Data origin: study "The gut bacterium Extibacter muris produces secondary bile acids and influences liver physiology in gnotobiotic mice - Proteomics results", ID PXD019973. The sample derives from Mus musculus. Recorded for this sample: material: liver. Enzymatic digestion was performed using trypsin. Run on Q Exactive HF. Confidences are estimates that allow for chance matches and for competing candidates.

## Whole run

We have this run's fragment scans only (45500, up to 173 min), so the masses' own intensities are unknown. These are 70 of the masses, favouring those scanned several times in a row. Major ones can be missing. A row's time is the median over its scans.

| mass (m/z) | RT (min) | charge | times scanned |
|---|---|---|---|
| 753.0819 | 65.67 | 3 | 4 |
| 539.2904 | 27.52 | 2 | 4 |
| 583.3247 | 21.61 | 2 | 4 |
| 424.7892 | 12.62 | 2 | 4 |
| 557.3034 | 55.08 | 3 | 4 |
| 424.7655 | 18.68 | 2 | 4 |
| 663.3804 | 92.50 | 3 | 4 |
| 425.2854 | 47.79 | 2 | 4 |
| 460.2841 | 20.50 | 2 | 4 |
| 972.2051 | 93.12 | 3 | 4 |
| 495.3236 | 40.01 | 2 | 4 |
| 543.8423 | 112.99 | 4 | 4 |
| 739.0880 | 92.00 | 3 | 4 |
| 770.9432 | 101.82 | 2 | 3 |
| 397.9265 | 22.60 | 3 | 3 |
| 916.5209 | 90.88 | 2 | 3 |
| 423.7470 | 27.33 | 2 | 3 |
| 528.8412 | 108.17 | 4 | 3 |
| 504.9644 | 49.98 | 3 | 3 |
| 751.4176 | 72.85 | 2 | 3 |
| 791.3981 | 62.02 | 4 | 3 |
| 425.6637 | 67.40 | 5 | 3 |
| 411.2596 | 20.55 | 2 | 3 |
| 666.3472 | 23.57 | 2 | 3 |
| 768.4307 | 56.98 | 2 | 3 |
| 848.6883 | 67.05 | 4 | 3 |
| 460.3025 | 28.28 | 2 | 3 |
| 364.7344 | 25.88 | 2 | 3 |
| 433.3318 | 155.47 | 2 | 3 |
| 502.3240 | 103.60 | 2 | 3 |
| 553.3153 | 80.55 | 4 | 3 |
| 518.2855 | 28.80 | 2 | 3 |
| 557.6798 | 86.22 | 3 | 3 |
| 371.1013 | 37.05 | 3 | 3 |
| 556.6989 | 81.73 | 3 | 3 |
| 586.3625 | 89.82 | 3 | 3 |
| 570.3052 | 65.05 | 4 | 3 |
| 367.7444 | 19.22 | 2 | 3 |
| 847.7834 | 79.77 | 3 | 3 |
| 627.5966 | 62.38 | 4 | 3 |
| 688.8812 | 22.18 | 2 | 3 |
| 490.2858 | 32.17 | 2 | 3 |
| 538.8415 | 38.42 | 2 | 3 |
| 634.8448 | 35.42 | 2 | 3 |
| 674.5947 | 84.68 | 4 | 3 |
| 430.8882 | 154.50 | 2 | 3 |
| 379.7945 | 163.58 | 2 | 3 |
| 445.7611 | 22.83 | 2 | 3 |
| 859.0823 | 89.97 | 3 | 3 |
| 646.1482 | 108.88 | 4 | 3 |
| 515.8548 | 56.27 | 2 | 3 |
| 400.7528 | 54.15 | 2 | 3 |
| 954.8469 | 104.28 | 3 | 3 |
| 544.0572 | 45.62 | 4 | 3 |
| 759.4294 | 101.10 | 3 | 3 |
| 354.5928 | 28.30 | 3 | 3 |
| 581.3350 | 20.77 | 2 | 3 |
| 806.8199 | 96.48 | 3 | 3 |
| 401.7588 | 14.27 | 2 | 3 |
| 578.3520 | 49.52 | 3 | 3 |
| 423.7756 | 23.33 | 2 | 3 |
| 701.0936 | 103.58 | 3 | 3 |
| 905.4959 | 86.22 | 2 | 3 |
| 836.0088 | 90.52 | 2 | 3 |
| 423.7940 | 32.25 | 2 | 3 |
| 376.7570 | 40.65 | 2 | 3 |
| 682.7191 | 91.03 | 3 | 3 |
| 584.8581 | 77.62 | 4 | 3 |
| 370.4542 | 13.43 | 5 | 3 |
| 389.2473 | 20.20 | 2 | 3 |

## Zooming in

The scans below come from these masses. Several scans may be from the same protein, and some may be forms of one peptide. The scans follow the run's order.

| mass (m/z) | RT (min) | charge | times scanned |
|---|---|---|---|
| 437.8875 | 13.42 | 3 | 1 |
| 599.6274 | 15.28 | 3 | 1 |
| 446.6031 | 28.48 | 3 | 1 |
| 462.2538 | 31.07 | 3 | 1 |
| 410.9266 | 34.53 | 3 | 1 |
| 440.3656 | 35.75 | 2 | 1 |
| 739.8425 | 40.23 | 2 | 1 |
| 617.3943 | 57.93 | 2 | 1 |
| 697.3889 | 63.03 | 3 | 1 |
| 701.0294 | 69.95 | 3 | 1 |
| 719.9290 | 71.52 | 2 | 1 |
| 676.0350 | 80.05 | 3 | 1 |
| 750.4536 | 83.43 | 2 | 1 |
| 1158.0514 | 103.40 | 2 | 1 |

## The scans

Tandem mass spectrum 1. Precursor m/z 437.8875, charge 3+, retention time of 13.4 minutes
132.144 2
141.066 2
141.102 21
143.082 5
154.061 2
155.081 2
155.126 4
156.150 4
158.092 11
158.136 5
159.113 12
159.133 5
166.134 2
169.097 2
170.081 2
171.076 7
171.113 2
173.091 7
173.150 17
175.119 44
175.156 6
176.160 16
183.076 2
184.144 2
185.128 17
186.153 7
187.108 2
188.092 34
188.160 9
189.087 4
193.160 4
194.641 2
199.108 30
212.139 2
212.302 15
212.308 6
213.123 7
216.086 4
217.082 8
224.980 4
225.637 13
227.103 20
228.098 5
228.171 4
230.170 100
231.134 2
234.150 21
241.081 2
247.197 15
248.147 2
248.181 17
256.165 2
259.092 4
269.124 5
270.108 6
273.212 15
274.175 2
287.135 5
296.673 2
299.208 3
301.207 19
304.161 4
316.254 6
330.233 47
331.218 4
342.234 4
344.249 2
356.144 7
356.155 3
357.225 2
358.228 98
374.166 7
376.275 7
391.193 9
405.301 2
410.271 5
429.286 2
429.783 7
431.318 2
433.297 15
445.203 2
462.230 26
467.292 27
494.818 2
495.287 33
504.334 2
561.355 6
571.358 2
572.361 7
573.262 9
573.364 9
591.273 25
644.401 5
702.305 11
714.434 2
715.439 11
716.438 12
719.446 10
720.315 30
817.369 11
Rank 1: [+229.1629]-QHPEEASER, almost certain, 99%
Source protein: Tight junction protein 1 (Tjp1, P39447)
Ion assignments: 158.092 [y1-NH3], 175.119 [y1], 230.170 [cleaved tag], 248.147 [b2++], 287.135 [y2-NH3], 296.673 [b3++], 304.161 [y2], 330.233 [a1], 356.144 [int. PEE], 358.228 [b1], 374.166 [y3-NH3], 391.193 [y3], 445.203 [y4-NH3], 462.230 [y4], 467.292 [a2], 495.287 [b2], 573.262 [y5-H2O], 591.273 [y5], 702.305 [y6-H2O], 720.315 [y6], 817.369 [y7]

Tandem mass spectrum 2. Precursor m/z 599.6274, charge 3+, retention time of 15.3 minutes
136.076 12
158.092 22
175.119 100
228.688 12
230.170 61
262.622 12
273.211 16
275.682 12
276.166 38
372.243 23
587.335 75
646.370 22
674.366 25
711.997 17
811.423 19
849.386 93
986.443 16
Rank 1: [+229.1629]-AATNSHHGGAGAMETR, highly likely, 90%
Source protein: Bcl2-associated agonist of cell death (Bad, Q61337)
Ion assignments: 158.092 [y1-NH3], 175.119 [y1], 230.170 [cleaved tag], 273.211 [a1], 276.166 [y2], 372.243 [b2], 587.335 [b4], 646.370 [a5], 674.366 [b5], 811.423 [b6], 849.386 [y9], 986.443 [y10]

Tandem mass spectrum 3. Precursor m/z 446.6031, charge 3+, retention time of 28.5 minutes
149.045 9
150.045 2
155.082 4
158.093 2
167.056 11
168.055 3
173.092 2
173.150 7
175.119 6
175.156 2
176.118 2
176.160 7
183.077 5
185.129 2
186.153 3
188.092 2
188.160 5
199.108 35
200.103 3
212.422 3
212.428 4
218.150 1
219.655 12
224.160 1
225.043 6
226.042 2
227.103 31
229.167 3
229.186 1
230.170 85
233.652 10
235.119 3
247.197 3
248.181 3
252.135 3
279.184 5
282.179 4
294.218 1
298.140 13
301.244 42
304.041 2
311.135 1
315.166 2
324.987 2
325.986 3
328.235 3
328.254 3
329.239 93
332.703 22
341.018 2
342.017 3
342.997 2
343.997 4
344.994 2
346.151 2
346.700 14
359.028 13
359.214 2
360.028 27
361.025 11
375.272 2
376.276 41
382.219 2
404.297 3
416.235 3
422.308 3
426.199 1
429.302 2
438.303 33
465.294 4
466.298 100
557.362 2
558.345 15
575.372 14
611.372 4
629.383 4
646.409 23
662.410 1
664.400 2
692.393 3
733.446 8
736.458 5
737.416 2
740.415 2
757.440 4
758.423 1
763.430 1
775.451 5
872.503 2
Rank 1: [+229.1629]-VHPEAQAK[+229.1629], almost certain, 99%
Source protein: Proteasome activator complex subunit 1 (Psme1, P97371)
Ion assignments: 199.108 [int. PE-CO], 200.103 [int. AQ], 224.160 [y2++], 227.103 [int. PE], 230.170 [cleaved tag], 233.652 [b2++], 235.119 [int. HP], 282.179 [b3++], 298.140 [int. PEA], 301.244 [a1], 329.239 [b1], 346.700 [b4++], 376.276 [y1], 382.219 [b5++], 426.199 [int. PEAQ], 429.302 [y2-H2O], 438.303 [a2], 466.298 [b2], 557.362 [y3-H2O], 558.345 [y3-NH3], 575.372 [y3], 629.383 [y4-NH3], 646.409 [y4], 664.400 [a4], 692.393 [b4], 757.440 [y5-H2O], 758.423 [y5-NH3], 763.430 [b5], 775.451 [y5], 872.503 [y6]

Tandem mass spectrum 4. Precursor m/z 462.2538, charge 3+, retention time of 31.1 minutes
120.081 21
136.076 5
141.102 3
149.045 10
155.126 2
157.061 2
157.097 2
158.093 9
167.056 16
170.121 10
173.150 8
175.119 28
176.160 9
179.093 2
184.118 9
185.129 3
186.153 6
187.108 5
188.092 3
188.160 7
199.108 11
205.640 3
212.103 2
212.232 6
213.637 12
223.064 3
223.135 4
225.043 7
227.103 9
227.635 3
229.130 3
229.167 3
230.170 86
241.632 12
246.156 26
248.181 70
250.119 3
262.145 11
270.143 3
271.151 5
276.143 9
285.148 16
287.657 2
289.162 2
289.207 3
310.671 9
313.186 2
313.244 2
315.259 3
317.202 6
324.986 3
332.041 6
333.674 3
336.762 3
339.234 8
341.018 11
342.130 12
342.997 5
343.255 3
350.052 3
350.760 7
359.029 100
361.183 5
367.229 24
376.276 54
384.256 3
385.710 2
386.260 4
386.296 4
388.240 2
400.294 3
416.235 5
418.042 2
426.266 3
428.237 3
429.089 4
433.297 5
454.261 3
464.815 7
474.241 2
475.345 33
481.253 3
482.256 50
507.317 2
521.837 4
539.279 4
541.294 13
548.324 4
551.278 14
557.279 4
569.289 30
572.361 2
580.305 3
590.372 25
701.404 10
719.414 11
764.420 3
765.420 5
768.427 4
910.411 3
Rank 1: [+229.1629]-HDSPEDVK[+229.1629], almost certain, 99%
Source protein: Stress-induced-phosphoprotein 1 (Stip1, Q60864)
Ion assignments: 184.118 [b1++], 230.170 [cleaved tag], 241.632 [b2++], 276.143 [b3-H2O++], 285.148 [b3++], 333.674 [b4++], 339.234 [a1], 342.130 [int. PED], 367.229 [b1], 376.276 [y1], 454.261 [a2], 475.345 [y2], 482.256 [b2], 541.294 [a3], 551.278 [b3-H2O], 569.289 [b3], 572.361 [y3-H2O], 590.372 [y3], 701.404 [y4-H2O], 719.414 [y4], 910.411 [b6]

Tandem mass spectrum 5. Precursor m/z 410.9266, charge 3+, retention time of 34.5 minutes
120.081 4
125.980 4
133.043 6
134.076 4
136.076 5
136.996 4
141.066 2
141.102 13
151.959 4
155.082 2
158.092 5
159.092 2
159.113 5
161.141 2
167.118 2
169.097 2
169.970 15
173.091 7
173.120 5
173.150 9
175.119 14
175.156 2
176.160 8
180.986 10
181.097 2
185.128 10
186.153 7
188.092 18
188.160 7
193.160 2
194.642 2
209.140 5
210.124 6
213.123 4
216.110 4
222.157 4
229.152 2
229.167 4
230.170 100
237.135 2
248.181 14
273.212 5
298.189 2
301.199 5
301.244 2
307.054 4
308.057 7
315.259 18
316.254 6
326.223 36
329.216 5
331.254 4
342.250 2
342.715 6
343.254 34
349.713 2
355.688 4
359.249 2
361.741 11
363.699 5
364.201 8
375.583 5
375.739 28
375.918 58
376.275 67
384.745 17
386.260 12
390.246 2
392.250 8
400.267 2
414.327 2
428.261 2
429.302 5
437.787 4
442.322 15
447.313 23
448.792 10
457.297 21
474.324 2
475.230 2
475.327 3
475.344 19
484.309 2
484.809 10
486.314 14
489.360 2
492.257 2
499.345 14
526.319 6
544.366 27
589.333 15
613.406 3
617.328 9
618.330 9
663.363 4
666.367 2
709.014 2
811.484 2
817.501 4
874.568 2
Rank 1: [+229.1629]-INRANGK[+229.1629], about even, 40%
Source protein: Unconventional myosin-Ib (Myo1b, P46735), if the peptide is right
Ion assignments: 230.170 [cleaved tag], 315.259 [a1], 342.715 [b4++], 343.254 [b1], 359.249 [y1-NH3], 376.275 [y1], 428.261 [b6++], 429.302 [a2], 457.297 [b2], 613.406 [b3]

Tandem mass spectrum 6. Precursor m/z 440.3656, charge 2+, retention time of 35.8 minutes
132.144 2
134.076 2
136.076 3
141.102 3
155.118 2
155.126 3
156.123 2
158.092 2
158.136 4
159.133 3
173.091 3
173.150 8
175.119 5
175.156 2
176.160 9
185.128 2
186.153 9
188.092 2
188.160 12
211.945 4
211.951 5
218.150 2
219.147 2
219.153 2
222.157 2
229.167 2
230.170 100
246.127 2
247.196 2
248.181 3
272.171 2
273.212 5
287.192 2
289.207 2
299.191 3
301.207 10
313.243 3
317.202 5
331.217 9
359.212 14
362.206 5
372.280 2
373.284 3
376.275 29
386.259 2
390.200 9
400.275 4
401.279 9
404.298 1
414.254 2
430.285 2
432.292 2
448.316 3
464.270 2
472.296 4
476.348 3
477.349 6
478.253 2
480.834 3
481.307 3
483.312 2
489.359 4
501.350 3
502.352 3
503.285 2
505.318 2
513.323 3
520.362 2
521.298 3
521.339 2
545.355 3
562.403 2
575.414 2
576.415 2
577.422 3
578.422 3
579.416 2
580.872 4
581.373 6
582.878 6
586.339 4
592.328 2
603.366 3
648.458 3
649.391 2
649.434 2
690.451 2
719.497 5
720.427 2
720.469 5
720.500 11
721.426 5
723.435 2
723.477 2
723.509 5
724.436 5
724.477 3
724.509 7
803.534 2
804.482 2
Rank 1: no confident match

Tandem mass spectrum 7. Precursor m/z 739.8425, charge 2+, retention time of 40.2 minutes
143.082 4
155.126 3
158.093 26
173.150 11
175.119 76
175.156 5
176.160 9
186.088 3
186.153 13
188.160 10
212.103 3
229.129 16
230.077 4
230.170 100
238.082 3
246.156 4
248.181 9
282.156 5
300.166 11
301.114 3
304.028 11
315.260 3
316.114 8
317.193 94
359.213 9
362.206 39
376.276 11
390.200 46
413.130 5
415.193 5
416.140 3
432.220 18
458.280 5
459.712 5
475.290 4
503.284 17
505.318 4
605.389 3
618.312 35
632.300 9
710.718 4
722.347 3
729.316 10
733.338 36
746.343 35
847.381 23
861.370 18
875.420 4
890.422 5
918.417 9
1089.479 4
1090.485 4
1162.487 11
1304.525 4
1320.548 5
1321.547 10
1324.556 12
Rank 1: [+229.1629]-C[+57.0215]LDDNAEDAAR, almost certain, 99%
Source protein: Cytochrome c oxidase assembly factor 6 homolog (Coa6, Q8BGD8)
Ion assignments: 143.082 [int. AA], 158.093 [y1-NH3], 175.119 [y1], 186.088 [int. NA], 229.129 [y2-NH3], 230.077 [int. DN], 230.170 [cleaved tag], 246.156 [y2], 300.166 [y3-NH3], 301.114 [int. DNA], 316.114 [int. AED], 317.193 [y3], 362.206 [a1], 390.200 [b1], 415.193 [y4-NH3], 416.140 [int. DDNA], 432.220 [y4], 475.290 [a2], 503.284 [b2], 618.312 [b3], 632.300 [y6], 729.316 [y7-NH3], 733.338 [b4], 746.343 [y7], 847.381 [b5], 861.370 [y8], 890.422 [a6], 918.417 [b6], 1089.479 [y10], 1090.485 [y10 iso1], 1162.487 [b8]

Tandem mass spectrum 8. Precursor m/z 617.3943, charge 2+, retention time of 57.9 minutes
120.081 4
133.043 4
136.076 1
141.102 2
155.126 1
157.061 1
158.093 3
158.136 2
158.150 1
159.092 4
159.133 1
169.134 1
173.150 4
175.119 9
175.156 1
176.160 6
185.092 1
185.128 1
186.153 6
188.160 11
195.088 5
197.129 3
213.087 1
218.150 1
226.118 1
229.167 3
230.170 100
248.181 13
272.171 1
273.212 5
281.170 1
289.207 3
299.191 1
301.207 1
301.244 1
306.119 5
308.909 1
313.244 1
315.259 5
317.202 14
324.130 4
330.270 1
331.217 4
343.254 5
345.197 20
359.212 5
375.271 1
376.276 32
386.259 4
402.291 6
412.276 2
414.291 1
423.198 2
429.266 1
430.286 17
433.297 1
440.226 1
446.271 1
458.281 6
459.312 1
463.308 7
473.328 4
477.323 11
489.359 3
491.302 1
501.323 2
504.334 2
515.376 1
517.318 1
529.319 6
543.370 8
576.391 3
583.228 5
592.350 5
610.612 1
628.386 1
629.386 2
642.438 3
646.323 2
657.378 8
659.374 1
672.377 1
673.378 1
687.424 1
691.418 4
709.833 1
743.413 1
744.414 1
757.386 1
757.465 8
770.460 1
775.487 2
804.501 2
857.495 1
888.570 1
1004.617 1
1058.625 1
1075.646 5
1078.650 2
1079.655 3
Rank 1: [+229.1629]-SIIVDTK[+229.1629], almost certain, 98%
Source protein: Prolow-density lipoprotein receptor-related protein 1 (Lrp1, Q91ZX7)
Ion assignments: 230.170 [cleaved tag], 289.207 [a1], 317.202 [b1], 376.276 [y1], 402.291 [a2], 412.276 [b2-H2O], 430.286 [b2], 459.312 [y2-H2O], 477.323 [y2], 515.376 [a3], 543.370 [b3], 592.350 [y3], 642.438 [b4], 691.418 [y4], 757.465 [b5], 804.501 [y5]

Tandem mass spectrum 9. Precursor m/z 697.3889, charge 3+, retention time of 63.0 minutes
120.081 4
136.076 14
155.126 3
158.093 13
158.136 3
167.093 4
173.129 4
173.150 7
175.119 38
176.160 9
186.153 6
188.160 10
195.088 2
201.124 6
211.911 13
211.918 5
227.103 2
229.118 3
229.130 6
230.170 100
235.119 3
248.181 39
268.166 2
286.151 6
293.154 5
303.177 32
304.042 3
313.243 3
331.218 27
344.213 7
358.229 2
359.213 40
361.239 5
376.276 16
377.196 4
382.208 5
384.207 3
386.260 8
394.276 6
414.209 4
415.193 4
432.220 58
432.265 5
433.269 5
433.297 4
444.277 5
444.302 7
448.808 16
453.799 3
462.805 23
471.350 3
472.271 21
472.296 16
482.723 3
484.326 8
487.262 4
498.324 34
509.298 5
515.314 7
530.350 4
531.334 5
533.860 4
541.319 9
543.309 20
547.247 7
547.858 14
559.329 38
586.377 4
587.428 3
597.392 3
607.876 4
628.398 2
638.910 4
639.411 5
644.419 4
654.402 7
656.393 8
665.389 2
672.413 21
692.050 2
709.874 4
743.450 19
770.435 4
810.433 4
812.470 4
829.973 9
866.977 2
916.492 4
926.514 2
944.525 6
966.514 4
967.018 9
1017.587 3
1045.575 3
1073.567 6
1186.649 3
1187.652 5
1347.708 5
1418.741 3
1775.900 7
Rank 1: [+229.1629]-ELSLASNELK[+229.1629]DEGAR, almost certain, 99%
Source protein: Ribonuclease inhibitor (Rnh1, Q91VI7)
Ion assignments: 158.093 [y1-NH3], 173.129 [int. LS-CO], 175.119 [y1], 201.124 [int. LS], 229.130 [y2-NH3], 230.170 [cleaved tag], 286.151 [y3-NH3], 303.177 [y3], 331.218 [a1], 359.213 [b1], 414.209 [y4-H2O], 415.193 [y4-NH3], 432.220 [y4], 444.302 [a2], 471.350 [int. LK[+229.1629]], 472.296 [b2], 509.298 [y7++], 531.334 [a3], 541.319 [b3-H2O], 547.247 [y5], 559.329 [b3], 586.377 [int. LK[+229.1629]D], 644.419 [a4], 654.402 [b4-H2O], 672.413 [b4], 709.874 [y11++], 743.450 [b5], 812.470 [b6-H2O], 829.973 [b11++], 926.514 [b7-H2O], 944.525 [b7], 1017.587 [y7], 1045.575 [precursor++], 1073.567 [b8], 1186.649 [b9], 1187.652 [b9 iso1], 1347.708 [y10], 1418.741 [y11]

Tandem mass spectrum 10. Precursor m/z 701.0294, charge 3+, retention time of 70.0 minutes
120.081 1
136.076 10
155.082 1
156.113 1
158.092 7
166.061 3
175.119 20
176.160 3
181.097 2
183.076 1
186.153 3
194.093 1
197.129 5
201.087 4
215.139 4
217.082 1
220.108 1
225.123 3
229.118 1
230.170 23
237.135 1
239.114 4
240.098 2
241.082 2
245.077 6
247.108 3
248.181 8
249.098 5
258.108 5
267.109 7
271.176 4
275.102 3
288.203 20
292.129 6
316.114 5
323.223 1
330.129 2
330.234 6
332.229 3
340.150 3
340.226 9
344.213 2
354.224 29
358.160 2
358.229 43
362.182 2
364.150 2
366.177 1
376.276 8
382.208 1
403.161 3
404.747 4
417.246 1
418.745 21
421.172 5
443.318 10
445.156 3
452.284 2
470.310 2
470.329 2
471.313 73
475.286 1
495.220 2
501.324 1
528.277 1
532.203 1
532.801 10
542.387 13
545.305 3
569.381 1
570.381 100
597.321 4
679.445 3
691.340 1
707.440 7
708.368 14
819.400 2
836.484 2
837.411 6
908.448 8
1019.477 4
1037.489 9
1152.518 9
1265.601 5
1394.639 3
Rank 1: [+229.1629]-QLVHELDEAEYQEIR, almost certain, 99%
Source protein: Proteasome activator complex subunit 1 (Psme1, P97371)
Ion assignments: 136.076 [imm. Y], 158.092 [y1-NH3], 175.119 [y1], 183.076 [int. EA-H2O], 201.087 [int. EA], 217.082 [int. DE-CO], 229.118 [int. LD], 230.170 [cleaved tag], 237.135 [int. VH], 239.114 [int. HE-CO], 240.098 [int. QE-H2O], 245.077 [int. DE], 249.098 [int. HE-H2O], 258.108 [int. QE], 267.109 [int. HE], 271.176 [y2-NH3], 288.203 [y2], 292.129 [int. YQ], 316.114 [int. DEA], 330.129 [int. EAE], 330.234 [a1], 340.150 [int. ELD-H2O], 354.224 [b4++], 358.160 [int. ELD], 358.229 [b1], 364.150 [int. AEY], 366.177 [int. VHE], 403.161 [int. EYQ-H2O], 417.246 [y3], 418.745 [b5++], 421.172 [int. EYQ], 443.318 [a2], 445.156 [int. DEAE], 471.313 [b2], 475.286 [b6++], 495.220 [int. HELD], 528.277 [y4-NH3], 532.801 [b7++], 542.387 [a3], 545.305 [y4], 570.381 [b3], 597.321 [b8++], 679.445 [a4], 691.340 [y5-NH3], 707.440 [b4], 708.368 [y5], 819.400 [y6-H2O], 836.484 [b5], 837.411 [y6], 908.448 [y7], 1019.477 [y8-H2O], 1037.489 [y8], 1152.518 [y9], 1265.601 [y10], 1394.639 [y11]

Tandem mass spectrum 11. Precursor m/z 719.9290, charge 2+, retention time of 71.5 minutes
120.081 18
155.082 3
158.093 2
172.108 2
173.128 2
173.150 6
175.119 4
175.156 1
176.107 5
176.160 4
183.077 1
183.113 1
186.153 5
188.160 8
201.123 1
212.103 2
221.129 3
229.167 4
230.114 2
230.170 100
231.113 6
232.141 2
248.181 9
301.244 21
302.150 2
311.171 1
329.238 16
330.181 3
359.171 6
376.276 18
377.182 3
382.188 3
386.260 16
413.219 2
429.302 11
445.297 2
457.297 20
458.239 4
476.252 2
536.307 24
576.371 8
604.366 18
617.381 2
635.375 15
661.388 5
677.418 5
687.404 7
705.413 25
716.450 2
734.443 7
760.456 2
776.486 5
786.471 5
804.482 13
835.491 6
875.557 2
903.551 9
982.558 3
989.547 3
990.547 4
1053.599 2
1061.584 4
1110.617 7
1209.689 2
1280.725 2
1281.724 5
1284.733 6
Rank 1: [+229.1629]-VGAFTVVC[+57.0215]K[+229.1629], almost certain, 99%
Source protein: Aspartate aminotransferase, mitochondrial (Got2, P05202)
Ion assignments: 120.081 [imm. F], 173.128 [int. TV-CO], 183.113 [int. TV-H2O], 201.123 [int. TV], 230.170 [cleaved tag], 301.244 [a1], 329.238 [b1], 376.276 [y1], 377.182 [int. GAFT], 386.260 [b2], 429.302 [a3], 457.297 [b3], 536.307 [y2], 576.371 [a4], 604.366 [b4], 635.375 [y3], 677.418 [a5], 687.404 [b5-H2O], 705.413 [b5], 734.443 [y4], 776.486 [a6], 786.471 [b6-H2O], 804.482 [b6], 835.491 [y5], 875.557 [a7], 903.551 [b7], 982.558 [y6], 1053.599 [y7], 1110.617 [y8]

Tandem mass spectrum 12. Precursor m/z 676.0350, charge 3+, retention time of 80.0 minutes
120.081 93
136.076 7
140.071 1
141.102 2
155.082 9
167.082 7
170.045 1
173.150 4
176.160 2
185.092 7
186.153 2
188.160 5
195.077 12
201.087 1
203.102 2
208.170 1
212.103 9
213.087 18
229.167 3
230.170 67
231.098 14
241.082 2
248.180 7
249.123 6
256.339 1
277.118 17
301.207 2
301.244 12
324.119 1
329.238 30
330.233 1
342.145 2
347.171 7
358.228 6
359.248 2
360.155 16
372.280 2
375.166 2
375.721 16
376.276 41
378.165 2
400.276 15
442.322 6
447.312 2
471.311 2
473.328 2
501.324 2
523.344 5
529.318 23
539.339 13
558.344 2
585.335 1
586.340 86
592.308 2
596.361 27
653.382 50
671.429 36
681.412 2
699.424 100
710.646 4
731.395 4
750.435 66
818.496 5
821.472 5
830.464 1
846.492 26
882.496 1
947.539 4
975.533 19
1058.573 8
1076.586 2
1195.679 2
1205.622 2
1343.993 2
Rank 1: [+229.1629]-VAEGIFETEAPGGYK[+229.1629], almost certain, 99%
Source protein: Glyoxalase domain-containing protein 4 (Glod4, Q9CPV4)
Ion assignments: 120.081 [imm. F], 136.076 [imm. Y], 155.082 [int. PG], 201.087 [int. AE], 203.102 [int. ET-CO], 212.103 [int. PGG], 213.087 [int. ET-H2O], 230.170 [cleaved tag], 231.098 [int. ET], 249.123 [int. FE-CO], 277.118 [int. FE], 301.244 [a1], 329.238 [b1], 359.248 [y1-NH3], 360.155 [int. FET-H2O], 372.280 [a2], 375.166 [int. PGGY], 375.721 [y5++], 376.276 [y1], 378.165 [int. FET], 400.276 [b2], 501.324 [a3], 529.318 [b3], 539.339 [y2], 558.344 [a4], 586.340 [b4], 596.361 [y3], 653.382 [y4], 671.429 [a5], 681.412 [b5-H2O], 699.424 [b5], 750.435 [y5], 818.496 [a6], 821.472 [y6], 846.492 [b6], 947.539 [a7], 975.533 [b7], 1058.573 [b8-H2O], 1076.586 [b8], 1205.622 [b9]

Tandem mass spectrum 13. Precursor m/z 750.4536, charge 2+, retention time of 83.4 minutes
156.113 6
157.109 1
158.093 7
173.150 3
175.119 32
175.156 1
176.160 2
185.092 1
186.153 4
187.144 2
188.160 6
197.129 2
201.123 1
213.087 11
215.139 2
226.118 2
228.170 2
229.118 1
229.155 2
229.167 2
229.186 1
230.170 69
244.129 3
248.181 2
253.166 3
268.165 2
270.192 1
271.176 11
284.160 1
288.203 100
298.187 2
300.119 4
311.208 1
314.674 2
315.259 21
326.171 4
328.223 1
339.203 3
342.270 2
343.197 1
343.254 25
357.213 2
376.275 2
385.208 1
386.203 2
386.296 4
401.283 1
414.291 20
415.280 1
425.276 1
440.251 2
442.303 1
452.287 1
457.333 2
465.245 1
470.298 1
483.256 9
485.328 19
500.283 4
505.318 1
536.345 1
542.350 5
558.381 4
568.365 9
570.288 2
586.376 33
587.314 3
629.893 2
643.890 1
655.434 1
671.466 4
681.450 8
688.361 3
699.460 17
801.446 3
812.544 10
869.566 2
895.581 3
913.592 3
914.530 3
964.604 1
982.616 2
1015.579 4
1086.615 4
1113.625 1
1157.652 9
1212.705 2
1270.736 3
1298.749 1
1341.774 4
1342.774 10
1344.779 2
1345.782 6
Rank 1: [+229.1629]-IAATILTSPDLR, almost certain, 99%
Source protein: Aspartate aminotransferase, mitochondrial (Got2, P05202)
Ion assignments: 157.109 [y1-H2O], 158.093 [y1-NH3], 175.119 [y1], 185.092 [int. SP], 187.144 [int. TI-CO], 197.129 [int. TI-H2O], 201.123 [int. DL-CO], 213.087 [int. PD], 215.139 [int. TI], 226.118 [int. AAT-H2O], 229.118 [int. DL], 230.170 [cleaved tag], 244.129 [int. AAT], 270.192 [y2-H2O], 271.176 [y2-NH3], 288.203 [y2], 300.119 [int. SPD], 315.259 [a1], 326.171 [int. PDL], 328.223 [int. TIL], 343.254 [b1], 357.213 [int. AATI], 386.203 [y3-NH3], 386.296 [a2], 414.291 [b2], 457.333 [a3], 483.256 [y4-NH3], 485.328 [b3], 500.283 [y4], 558.381 [a4], 568.365 [b4-H2O], 570.288 [y5-NH3], 586.376 [b4], 587.314 [y5], 671.466 [a5], 681.450 [b5-H2O], 688.361 [y6], 699.460 [b5], 801.446 [y7], 812.544 [b6], 895.581 [b7-H2O], 913.592 [b7], 914.530 [y8], 982.616 [b8-H2O], 1015.579 [y9], 1086.615 [y10], 1157.652 [y11], 1212.705 [b10]

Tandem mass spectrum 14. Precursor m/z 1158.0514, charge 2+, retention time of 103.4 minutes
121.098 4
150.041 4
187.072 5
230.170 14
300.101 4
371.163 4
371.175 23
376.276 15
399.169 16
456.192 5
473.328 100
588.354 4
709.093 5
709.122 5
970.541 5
Rank 1: [+229.1629]-NGWMYWTDWEEDPK[+229.1629], about even, 60%
Source protein: Prolow-density lipoprotein receptor-related protein 1 (Lrp1, Q91ZX7), if the peptide is right
Ion assignments: 230.170 [cleaved tag], 376.276 [y1], 473.328 [y2], 588.354 [y3]

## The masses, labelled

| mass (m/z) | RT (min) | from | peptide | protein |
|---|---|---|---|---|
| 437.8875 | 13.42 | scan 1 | [+229.1629]-QHPEEASER | Tjp1 |
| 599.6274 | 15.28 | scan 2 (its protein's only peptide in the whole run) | [+229.1629]-AATNSHHGGAGAMETR | Bad (rests on one peptide) |
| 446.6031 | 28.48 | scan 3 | [+229.1629]-VHPEAQAK[+229.1629] | Psme1 |
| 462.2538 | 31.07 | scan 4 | [+229.1629]-HDSPEDVK[+229.1629] | Stip1 |
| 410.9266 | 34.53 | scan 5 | [+229.1629]-INRANGK[+229.1629] (only a guess) | Myo1b, if the peptide is right |
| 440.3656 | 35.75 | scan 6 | not assigned | - |
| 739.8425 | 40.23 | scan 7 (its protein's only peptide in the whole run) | [+229.1629]-C[+57.0215]LDDNAEDAAR | Coa6 (rests on one peptide) |
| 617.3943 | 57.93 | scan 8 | [+229.1629]-SIIVDTK[+229.1629] | Lrp1 |
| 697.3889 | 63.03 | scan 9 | [+229.1629]-ELSLASNELK[+229.1629]DEGAR | Rnh1 |
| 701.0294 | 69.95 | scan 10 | [+229.1629]-QLVHELDEAEYQEIR | Psme1 |
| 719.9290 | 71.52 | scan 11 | [+229.1629]-VGAFTVVC[+57.0215]K[+229.1629] | Got2 |
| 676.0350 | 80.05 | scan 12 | [+229.1629]-VAEGIFETEAPGGYK[+229.1629] | Glod4 |
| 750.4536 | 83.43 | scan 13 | [+229.1629]-IAATILTSPDLR | Got2 |
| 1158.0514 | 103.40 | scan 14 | [+229.1629]-NGWMYWTDWEEDPK[+229.1629] (uncertain) | Lrp1, if the peptide is right |

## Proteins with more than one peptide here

- Scans 3 and 10: 2 peptides of Proteasome activator complex subunit 1 (Psme1, P97371). These scans cover residues 6-13 and 199-213 of its 249 residues.
- Scans 11 and 13: 2 peptides of Aspartate aminotransferase, mitochondrial (Got2, P05202). These scans cover residues 288-296 and 326-337 of its 430 residues.